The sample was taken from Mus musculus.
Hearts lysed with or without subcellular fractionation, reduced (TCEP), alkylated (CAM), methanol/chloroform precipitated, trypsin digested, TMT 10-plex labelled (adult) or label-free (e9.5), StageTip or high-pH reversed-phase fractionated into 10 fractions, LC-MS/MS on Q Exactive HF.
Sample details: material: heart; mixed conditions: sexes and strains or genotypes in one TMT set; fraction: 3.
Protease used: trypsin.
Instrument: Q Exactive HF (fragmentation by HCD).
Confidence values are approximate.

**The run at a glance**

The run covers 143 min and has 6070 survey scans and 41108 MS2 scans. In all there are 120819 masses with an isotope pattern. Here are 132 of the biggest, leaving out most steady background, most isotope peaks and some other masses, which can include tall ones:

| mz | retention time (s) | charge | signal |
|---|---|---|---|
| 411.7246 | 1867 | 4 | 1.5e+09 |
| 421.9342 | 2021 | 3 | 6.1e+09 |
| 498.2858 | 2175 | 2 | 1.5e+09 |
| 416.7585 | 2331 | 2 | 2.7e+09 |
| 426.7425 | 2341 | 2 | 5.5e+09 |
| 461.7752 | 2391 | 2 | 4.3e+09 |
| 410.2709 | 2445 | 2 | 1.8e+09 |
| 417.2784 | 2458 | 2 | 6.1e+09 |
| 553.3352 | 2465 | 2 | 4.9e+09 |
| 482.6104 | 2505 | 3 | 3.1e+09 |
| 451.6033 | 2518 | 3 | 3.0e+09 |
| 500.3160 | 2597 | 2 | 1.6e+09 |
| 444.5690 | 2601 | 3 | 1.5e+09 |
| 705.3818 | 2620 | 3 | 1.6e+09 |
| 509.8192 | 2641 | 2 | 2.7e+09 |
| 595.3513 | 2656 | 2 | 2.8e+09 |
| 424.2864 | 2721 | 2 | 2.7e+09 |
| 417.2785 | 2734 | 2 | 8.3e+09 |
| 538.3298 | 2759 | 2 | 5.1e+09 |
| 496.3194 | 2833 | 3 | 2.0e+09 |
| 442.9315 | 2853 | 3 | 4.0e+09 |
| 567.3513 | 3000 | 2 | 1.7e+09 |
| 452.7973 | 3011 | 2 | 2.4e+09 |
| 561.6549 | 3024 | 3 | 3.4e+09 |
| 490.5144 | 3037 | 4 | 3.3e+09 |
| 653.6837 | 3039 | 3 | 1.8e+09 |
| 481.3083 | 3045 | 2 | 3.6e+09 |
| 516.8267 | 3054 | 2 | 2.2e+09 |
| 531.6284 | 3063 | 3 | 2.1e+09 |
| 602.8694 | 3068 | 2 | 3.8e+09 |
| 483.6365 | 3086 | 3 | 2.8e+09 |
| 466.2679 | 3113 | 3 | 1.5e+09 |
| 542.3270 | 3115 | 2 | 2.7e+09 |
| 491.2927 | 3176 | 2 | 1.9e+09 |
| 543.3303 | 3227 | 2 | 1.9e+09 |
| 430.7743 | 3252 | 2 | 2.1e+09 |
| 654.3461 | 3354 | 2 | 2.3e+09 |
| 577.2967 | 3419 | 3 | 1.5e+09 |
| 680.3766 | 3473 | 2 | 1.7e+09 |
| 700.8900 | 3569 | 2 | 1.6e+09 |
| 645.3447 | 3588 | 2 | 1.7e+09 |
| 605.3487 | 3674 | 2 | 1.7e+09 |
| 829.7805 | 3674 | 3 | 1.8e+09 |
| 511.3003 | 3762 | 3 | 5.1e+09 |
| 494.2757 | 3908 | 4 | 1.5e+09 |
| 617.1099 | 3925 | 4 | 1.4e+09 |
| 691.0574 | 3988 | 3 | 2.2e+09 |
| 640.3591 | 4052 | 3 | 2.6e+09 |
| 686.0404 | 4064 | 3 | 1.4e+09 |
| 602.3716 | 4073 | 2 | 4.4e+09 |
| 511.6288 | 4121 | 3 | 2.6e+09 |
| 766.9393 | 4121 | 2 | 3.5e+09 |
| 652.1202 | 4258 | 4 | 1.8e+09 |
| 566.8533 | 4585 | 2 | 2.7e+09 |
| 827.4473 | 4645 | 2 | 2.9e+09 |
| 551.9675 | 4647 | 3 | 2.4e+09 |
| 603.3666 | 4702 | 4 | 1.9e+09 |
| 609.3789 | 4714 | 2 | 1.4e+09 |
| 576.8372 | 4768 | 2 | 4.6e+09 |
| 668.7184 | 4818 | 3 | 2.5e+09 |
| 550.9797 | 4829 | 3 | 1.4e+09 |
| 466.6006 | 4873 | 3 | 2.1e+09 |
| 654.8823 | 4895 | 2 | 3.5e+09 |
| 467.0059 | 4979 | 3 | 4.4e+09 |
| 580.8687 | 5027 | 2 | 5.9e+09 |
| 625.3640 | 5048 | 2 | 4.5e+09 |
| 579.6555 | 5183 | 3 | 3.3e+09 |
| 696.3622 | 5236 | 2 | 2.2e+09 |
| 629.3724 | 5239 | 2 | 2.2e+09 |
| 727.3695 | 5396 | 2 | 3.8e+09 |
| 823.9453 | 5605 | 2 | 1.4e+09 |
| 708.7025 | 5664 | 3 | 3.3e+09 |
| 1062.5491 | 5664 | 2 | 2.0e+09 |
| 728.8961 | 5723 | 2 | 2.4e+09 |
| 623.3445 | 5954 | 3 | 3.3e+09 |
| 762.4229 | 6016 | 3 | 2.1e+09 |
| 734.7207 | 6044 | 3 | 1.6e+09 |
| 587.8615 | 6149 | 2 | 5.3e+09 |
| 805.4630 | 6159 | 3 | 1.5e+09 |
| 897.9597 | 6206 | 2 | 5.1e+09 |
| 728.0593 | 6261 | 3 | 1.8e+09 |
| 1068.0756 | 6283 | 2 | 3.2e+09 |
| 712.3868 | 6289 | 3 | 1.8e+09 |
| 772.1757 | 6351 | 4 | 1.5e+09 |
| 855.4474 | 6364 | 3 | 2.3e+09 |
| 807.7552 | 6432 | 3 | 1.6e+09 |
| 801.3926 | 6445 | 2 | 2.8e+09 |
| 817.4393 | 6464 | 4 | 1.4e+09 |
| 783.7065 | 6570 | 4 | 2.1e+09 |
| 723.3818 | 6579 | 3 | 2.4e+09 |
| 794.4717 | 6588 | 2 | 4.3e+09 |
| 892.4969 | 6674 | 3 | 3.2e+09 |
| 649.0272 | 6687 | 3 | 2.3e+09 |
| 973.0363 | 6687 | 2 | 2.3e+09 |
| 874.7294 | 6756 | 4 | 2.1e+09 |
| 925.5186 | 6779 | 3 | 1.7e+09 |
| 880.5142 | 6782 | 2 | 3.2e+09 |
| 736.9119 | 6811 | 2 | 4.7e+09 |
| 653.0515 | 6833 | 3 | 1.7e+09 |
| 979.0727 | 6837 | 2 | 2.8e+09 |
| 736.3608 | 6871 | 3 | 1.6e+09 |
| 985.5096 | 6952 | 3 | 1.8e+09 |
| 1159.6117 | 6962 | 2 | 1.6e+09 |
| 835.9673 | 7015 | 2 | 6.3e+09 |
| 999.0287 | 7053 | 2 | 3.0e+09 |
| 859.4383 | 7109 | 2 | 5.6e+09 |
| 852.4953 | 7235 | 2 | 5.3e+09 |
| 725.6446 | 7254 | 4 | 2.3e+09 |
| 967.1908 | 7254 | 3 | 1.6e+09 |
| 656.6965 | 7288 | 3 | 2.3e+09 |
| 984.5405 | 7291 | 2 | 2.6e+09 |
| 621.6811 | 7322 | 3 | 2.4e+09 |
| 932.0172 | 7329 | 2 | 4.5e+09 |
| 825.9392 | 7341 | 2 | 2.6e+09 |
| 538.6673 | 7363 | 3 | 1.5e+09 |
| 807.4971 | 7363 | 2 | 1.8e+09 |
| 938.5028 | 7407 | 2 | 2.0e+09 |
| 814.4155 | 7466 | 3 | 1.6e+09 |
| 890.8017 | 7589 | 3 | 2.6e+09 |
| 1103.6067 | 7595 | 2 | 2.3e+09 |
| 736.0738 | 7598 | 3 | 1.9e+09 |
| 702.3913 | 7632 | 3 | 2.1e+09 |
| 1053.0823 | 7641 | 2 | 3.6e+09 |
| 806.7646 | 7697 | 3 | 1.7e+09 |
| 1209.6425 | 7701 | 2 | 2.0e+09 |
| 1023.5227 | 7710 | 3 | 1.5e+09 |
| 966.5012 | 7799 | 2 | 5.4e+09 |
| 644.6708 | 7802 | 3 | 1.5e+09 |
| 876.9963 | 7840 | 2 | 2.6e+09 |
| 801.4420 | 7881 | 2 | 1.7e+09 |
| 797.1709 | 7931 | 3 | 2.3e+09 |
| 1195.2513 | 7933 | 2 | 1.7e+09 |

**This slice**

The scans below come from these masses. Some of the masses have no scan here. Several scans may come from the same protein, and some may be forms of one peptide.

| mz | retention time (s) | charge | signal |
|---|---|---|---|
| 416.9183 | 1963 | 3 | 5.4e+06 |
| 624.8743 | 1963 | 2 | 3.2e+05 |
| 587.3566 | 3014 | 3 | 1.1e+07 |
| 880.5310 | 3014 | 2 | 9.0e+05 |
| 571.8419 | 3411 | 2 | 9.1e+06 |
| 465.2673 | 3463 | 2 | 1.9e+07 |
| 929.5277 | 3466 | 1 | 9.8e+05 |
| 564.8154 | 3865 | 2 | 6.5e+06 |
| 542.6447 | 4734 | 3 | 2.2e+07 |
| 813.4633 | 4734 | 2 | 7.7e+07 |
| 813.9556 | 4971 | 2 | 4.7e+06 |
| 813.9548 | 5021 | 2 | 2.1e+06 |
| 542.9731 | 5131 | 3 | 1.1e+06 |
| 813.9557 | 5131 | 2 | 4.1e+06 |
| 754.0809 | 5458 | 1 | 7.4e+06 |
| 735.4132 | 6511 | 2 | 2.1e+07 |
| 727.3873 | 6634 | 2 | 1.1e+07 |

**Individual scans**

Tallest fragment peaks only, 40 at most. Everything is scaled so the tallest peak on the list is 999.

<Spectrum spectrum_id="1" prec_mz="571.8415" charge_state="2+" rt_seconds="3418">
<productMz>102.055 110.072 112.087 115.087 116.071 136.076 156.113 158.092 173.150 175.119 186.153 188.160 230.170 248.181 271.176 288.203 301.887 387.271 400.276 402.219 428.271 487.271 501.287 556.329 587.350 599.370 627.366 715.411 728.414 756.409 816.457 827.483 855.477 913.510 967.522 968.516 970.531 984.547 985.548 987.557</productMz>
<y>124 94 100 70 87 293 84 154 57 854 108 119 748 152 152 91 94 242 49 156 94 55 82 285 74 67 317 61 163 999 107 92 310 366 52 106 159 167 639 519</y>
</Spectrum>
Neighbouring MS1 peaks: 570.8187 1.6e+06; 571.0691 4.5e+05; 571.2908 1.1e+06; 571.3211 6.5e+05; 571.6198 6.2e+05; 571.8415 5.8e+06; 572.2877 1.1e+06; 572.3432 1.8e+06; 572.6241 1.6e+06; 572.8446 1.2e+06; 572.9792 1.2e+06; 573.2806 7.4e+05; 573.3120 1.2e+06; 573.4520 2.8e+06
Peak identities:
  175.119 y1
  288.203 y2
  387.271 y3
  587.350 y5
  715.411 y6
  816.457 y7
  428.271 b2
  556.329 b3
  627.366 b4
  756.409 b5
  855.477 b6
  158.092 y1-NH3
  271.176 y2-NH3
  400.276 a2
  599.370 a4
  728.414 a5
  827.483 a6
  102.055 imm E
  112.087 imm R-NH3
  230.170 intact tag
Possible peptides:
1. [TMT6plex]-PTQAEVLR: 0.99

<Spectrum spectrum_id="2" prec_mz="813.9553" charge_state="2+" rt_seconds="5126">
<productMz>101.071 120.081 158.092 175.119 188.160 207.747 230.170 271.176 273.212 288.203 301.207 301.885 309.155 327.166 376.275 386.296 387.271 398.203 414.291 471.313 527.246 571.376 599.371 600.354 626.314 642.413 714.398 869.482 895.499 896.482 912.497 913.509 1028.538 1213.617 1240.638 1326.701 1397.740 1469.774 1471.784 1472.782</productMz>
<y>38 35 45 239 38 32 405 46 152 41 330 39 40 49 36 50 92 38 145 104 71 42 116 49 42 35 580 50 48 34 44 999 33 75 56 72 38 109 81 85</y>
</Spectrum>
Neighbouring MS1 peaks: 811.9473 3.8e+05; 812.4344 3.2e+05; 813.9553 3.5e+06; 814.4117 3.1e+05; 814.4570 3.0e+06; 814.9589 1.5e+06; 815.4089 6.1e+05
Compared with scan 1, the neutral mass is about 484.23 Da heavier. The peaks in common include that scan's y1, y2 and y3. Shifted by that mass: that scan's b2 to 912.497 (b7 here), b5 to 1240.638 (b10 here).
Peak identities:
  175.119 y1
  288.203 y2
  387.271 y3
  913.509 y8
  1028.538 y9
  1213.617 y11
  1326.701 y12
  301.207 b1
  414.291 b2
  471.313 b3
  599.371 b4
  714.398 b5
  912.497 b7
  1240.638 b10
  158.092 y1-NH3
  271.176 y2-NH3
  895.499 y8-H2O
  896.482 y8-NH3
  273.212 a1
  386.296 a2
  571.376 a4
  309.155 int. PTQ-H2O
  327.166 int. PTQ
  398.203 int. PTQA
  527.246 int. PTQAE
  626.314 int. PTQAEV
  101.071 imm Q
  230.170 intact tag
Possible peptides:
1. [TMT6plex]-ALGQN[Deamidated]PTQAEVLR: 0.99

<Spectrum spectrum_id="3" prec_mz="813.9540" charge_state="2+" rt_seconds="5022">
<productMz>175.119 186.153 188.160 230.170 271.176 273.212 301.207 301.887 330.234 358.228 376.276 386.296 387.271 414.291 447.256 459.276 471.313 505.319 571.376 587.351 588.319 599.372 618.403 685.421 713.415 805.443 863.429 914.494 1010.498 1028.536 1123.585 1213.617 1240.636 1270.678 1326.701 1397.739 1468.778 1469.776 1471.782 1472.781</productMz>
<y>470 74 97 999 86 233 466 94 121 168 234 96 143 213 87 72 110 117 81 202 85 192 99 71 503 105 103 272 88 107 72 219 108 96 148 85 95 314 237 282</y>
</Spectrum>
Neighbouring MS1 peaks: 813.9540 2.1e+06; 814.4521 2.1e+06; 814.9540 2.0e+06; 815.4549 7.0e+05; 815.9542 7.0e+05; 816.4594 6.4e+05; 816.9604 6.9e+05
The same precursor as scan 2, but 2 min earlier. A modification may sit on another residue here, which would move the fragments between the two sites. The peaks in common include scan 2's b3, b4, b10, y1, y3, y9, y11 and y12.
Peak identities:
  175.119 y1
  387.271 y3
  587.351 y5
  914.494 y8
  1028.536 y9
  1213.617 y11
  1326.701 y12
  301.207 b1
  414.291 b2
  471.313 b3
  599.372 b4
  713.415 b5
  1240.636 b10
  271.176 y2-NH3
  273.212 a1
  386.296 a2
  571.376 a4
  685.421 a5
  805.443 parent-NH3++
  230.170 intact tag
Possible peptides:
1. [TMT6plex]-ALGQNPTQ[Deamidated]AEVLR: 0.95

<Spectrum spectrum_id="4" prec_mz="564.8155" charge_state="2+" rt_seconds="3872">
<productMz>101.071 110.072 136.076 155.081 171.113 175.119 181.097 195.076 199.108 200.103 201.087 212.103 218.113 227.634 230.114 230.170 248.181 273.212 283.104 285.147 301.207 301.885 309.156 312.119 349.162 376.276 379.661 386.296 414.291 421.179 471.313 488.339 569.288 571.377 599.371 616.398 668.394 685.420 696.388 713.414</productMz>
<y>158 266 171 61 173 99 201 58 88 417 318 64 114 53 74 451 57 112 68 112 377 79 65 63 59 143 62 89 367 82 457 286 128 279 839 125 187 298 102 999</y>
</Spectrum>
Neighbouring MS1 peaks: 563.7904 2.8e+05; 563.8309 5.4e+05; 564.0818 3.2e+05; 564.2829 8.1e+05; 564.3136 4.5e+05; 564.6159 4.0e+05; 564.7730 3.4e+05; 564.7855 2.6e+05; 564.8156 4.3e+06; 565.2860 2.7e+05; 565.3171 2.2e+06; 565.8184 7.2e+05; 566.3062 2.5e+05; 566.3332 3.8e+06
Compared with scan 3, the neutral mass is about 498.28 Da lighter. The peaks in common include scan 3's b1, b2, b3, b4 and b5.
Peak identities:
  218.113 y2
  301.207 b1
  414.291 b2
  471.313 b3
  599.371 b4
  713.414 b5
  200.103 y2-H2O
  201.087 y2-NH3
  696.388 b5-NH3
  273.212 a1
  386.296 a2
  571.377 a4
  685.420 a5
  171.113 int. LG
  181.097 int. PT-H2O
  199.108 int. PT
  212.103 int. NP
  230.114 int. TQ
  101.071 imm Q
  230.170 intact tag
Possible peptides:
1. [TMT6plex]-ALGQNPTQA: 0.99

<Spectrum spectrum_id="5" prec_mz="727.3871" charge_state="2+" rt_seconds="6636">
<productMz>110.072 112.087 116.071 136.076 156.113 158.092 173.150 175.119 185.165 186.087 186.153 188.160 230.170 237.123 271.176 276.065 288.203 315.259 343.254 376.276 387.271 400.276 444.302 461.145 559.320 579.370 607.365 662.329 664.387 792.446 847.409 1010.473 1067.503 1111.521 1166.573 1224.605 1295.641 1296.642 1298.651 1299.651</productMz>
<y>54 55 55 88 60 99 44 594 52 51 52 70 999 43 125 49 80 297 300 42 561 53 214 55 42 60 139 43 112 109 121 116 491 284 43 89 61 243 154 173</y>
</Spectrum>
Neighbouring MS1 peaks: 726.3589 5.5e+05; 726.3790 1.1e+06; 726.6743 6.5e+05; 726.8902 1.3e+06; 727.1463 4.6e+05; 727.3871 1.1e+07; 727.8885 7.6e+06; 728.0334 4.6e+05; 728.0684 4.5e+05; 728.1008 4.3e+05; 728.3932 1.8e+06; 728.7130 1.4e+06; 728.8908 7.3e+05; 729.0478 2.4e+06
Peak identities:
  175.119 y1
  288.203 y2
  387.271 y3
  559.320 y5
  662.329 y6
  847.409 y8
  1010.473 y9
  1111.521 y10
  343.254 b1
  444.302 b2
  607.365 b3
  664.387 b4
  792.446 b5
  1067.503 b8
  1166.573 b9
  158.092 y1-NH3
  271.176 y2-NH3
  315.259 a1
  579.370 a3
  186.087 int. GQ
  276.065 int. CGD
  112.087 imm R-NH3
  136.076 imm Y
  230.170 intact tag
Possible peptides:
1. [TMT6plex]-ITYGQCGDVLR: 0.99

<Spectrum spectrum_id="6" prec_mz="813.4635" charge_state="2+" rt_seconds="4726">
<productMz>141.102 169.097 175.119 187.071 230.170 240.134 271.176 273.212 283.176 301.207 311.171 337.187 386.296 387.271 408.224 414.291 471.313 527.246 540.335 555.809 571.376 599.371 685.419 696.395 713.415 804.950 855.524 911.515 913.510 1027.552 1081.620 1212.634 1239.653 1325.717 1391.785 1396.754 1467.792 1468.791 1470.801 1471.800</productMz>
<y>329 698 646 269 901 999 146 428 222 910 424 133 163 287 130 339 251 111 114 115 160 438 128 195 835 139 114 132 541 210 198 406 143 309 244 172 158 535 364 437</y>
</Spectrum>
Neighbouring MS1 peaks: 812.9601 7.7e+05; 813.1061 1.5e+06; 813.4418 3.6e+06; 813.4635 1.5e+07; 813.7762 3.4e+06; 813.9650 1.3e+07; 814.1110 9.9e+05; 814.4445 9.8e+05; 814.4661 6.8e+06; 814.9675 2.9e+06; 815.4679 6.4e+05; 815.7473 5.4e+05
Compared with scan 3, this peptide measures about 0.98 Da lighter. Recurring here: that scan's b1, b2, b3, b4, b5, y1 and y3. Shifted by that mass: scan 3's b10 to 1239.653, y8 to 913.510, y9 to 1027.552, y11 to 1212.634, y12 to 1325.717.
Peak identities:
  175.119 y1
  387.271 y3
  913.510 y8
  1027.552 y9
  1212.634 y11
  1325.717 y12
  301.207 b1
  414.291 b2
  471.313 b3
  599.371 b4
  713.415 b5
  911.515 b7
  1239.653 b10
  271.176 y2-NH3
  273.212 a1
  386.296 a2
  571.376 a4
  685.419 a5
  804.950 parent-NH3++
  527.246 int. PTQAE
  230.170 intact tag
Possible peptides:
1. [TMT6plex]-ALGQNPTQAEVLR: 0.99

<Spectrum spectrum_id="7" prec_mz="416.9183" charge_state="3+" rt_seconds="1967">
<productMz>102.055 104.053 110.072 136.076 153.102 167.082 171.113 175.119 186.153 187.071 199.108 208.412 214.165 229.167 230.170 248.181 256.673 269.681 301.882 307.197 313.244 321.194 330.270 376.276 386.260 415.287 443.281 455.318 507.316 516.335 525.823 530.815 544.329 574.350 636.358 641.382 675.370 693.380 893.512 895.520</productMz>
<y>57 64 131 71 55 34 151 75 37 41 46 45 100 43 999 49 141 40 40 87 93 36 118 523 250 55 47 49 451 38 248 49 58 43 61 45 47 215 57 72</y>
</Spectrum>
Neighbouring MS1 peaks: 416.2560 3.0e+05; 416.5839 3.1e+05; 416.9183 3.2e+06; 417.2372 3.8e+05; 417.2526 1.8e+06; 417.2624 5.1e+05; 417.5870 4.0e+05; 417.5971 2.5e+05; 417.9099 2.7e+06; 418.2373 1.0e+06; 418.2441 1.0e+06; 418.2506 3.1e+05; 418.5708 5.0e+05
Peak identities:
  376.276 y1
  507.316 y2
  636.358 y3
  693.380 y4
  525.823 y5++
  574.350 y6++
  199.108 b2
  307.197 b4++
  675.370 y4-H2O
  269.681 b3-H2O++
  171.113 a2
  187.071 int. GE
  415.287 int. K[TMT6plex]G
  455.318 int. PK[TMT6plex]
  544.329 int. K[TMT6plex]GE
  641.382 int. PK[TMT6plex]GE
  102.055 imm E
  104.053 imm M
  230.170 intact tag
Possible peptides:
1. TPK[TMT6plex]GEMK[TMT6plex]: 0.99

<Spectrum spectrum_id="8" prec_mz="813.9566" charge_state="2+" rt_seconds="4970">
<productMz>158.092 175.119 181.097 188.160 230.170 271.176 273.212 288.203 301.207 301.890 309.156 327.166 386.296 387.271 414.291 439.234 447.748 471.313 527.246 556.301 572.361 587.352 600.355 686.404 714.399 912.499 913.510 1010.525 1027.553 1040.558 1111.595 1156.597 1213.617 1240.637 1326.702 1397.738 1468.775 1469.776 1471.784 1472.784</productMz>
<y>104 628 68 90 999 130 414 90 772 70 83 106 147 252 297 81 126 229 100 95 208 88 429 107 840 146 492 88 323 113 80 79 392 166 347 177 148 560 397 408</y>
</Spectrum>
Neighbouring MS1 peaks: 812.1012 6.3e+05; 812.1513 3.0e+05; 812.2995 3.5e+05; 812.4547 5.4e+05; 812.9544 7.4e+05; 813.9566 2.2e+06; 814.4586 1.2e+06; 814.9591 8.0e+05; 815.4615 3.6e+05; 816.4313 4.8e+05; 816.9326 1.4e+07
The same precursor as scan 2, but 3 min earlier. A modification may sit on another residue here, which would move the fragments between the two sites. The peaks in common include that scan's b7, b10, y1, y2, y3, y8, y11 and y12.
Peak identities:
  175.119 y1
  288.203 y2
  387.271 y3
  587.352 y5
  913.510 y8
  1027.553 y9
  1156.597 y10
  1213.617 y11
  1326.702 y12
  301.207 b1
  414.291 b2
  471.313 b3
  600.355 b4
  714.399 b5
  912.499 b7
  1040.558 b8
  1111.595 b9
  1240.637 b10
  158.092 y1-NH3
  271.176 y2-NH3
  1010.525 y9-NH3
  273.212 a1
  386.296 a2
  572.361 a4
  686.404 a5
  309.156 int. PTQ-H2O
  327.166 int. PTQ
  527.246 int. PTQAE
  230.170 intact tag
Possible peptides:
1. [TMT6plex]-ALGQ[Deamidated]NPTQAEVLR: 0.99

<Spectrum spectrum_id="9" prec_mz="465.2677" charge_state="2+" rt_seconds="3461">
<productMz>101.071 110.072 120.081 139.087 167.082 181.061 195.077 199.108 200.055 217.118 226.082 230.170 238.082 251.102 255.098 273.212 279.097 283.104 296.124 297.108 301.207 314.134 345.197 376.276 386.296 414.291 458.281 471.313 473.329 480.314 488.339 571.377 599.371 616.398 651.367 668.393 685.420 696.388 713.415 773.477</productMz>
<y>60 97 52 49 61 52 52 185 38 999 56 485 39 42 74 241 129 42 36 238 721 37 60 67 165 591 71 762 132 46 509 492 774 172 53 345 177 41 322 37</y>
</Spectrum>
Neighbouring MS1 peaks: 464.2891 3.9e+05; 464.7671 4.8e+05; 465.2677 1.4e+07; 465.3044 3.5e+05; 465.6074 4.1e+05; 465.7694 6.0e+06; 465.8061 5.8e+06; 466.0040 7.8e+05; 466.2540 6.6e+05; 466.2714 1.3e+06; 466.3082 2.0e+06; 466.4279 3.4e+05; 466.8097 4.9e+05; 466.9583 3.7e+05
Relative to scan 4, this peptide measures about 199.10 Da lighter. Recurring here: scan 4's b1, b2, b3, b4 and b5.
Peak identities:
  217.118 y2
  301.207 b1
  414.291 b2
  471.313 b3
  599.371 b4
  713.415 b5
  199.108 y2-H2O
  314.134 y3-NH3
  696.388 b5-NH3
  273.212 a1
  386.296 a2
  571.377 a4
  685.420 a5
  101.071 imm Q
  230.170 intact tag
Possible peptides:
1. [TMT6plex]-ALGQNPT: 0.95

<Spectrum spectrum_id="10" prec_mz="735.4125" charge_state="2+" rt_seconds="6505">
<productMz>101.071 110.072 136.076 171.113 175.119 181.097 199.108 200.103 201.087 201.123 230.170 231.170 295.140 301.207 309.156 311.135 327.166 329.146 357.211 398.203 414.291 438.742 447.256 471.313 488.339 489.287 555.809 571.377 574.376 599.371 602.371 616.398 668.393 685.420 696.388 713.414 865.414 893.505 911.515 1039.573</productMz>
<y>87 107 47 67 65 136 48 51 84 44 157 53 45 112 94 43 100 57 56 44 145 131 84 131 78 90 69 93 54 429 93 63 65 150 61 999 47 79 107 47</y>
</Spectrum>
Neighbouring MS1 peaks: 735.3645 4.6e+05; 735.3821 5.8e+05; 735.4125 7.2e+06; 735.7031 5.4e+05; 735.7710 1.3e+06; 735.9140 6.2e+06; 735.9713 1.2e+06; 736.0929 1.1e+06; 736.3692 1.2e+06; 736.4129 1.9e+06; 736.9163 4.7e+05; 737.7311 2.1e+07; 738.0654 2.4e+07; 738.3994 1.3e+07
Compared with scan 6, this peptide measures about 156.10 Da lighter. Shared peaks include scan 6's b1, b2, b3, b4, b5 and b7. Shifted by that mass: scan 6's y3 to 231.170 (y2 here).
Peak identities:
  231.170 y2
  301.207 b1
  414.291 b2
  471.313 b3
  599.371 b4
  713.414 b5
  911.515 b7
  1039.573 b8
  696.388 b5-NH3
  893.505 b7-H2O
  571.377 a4
  685.420 a5
  171.113 int. LG
  181.097 int. PT-H2O
  199.108 int. PT
  200.103 int. QA
  201.087 int. AE
  309.156 int. PTQ-H2O
  311.135 int. QAE-H2O
  327.166 int. PTQ
  329.146 int. QAE
  398.203 int. PTQA
  101.071 imm Q
  230.170 intact tag
Possible peptides:
1. [TMT6plex]-ALGQNPTQAEVL: 0.99

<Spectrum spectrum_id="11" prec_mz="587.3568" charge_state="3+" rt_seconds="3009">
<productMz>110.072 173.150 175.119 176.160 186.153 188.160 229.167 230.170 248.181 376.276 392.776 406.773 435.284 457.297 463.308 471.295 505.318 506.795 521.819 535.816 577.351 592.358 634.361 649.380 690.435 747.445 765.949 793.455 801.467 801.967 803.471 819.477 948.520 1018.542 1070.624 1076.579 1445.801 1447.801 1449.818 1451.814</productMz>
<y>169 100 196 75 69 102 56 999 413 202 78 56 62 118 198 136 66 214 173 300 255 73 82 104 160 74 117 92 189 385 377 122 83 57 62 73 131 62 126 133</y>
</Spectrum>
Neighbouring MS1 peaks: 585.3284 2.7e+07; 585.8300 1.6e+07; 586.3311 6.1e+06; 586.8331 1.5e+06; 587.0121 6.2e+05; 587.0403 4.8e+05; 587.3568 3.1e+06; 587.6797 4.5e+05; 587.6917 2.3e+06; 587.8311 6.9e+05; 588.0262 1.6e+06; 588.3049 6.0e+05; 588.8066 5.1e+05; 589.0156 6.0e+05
Peak identities:
  376.276 y1
  463.308 y2
  577.351 y3
  690.435 y4
  819.477 y5
  948.520 y6
  1076.579 y7
  406.773 b3++
  471.295 b4++
  1070.624 b5
  535.816 b5++
  592.358 b6++
  649.380 b7++
  801.467 y5-H2O
  230.170 intact tag
Possible peptides:
1. [TMT6plex]-PK[TMT6plex]QEELNSK[TMT6plex]: 0.99

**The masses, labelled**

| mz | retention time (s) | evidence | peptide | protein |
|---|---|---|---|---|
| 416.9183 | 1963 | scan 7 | TPK[TMT6plex]GEMK[TMT6plex] | Myl3 |
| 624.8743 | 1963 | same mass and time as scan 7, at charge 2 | TPK[TMT6plex]GEMK[TMT6plex] | Myl3 |
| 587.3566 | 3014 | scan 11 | [TMT6plex]-PK[TMT6plex]QEELNSK[TMT6plex] | Myl3 |
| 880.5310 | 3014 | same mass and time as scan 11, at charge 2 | [TMT6plex]-PK[TMT6plex]QEELNSK[TMT6plex] | Myl3 |
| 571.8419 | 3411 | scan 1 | [TMT6plex]-PTQAEVLR | Myl3 |
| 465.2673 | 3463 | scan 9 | [TMT6plex]-ALGQNPT | Myl3 (or a close relative) |
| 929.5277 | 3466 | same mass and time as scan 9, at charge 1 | [TMT6plex]-ALGQNPT | Myl3 (or a close relative) |
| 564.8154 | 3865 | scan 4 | [TMT6plex]-ALGQNPTQA | Myl3 |
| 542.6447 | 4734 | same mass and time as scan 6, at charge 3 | [TMT6plex]-ALGQNPTQAEVLR | Myl3 |
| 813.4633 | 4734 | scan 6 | [TMT6plex]-ALGQNPTQAEVLR | Myl3 |
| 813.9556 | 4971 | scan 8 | [TMT6plex]-ALGQ[Deamidated]NPTQAEVLR | Myl3 |
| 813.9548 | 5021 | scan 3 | [TMT6plex]-ALGQNPTQ[Deamidated]AEVLR | Myl3 |
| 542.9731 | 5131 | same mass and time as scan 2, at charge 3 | [TMT6plex]-ALGQN[Deamidated]PTQAEVLR | Myl3 |
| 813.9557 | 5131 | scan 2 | [TMT6plex]-ALGQN[Deamidated]PTQAEVLR | Myl3 |
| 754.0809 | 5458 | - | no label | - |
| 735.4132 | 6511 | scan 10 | [TMT6plex]-ALGQNPTQAEVL | Myl3 |
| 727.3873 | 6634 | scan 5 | [TMT6plex]-ITYGQCGDVLR | Myl3 (or a close relative) |

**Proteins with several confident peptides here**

- Scans 1, 2, 3, 4, 5, 6, 7, 8, 9, 10 and 11: 8 peptides of Myosin light chain 3 (Myl3, P09542). These scans cover residues 73-103 and 108-116 of its 204 residues. 2 of the peptides could also come from a close relative.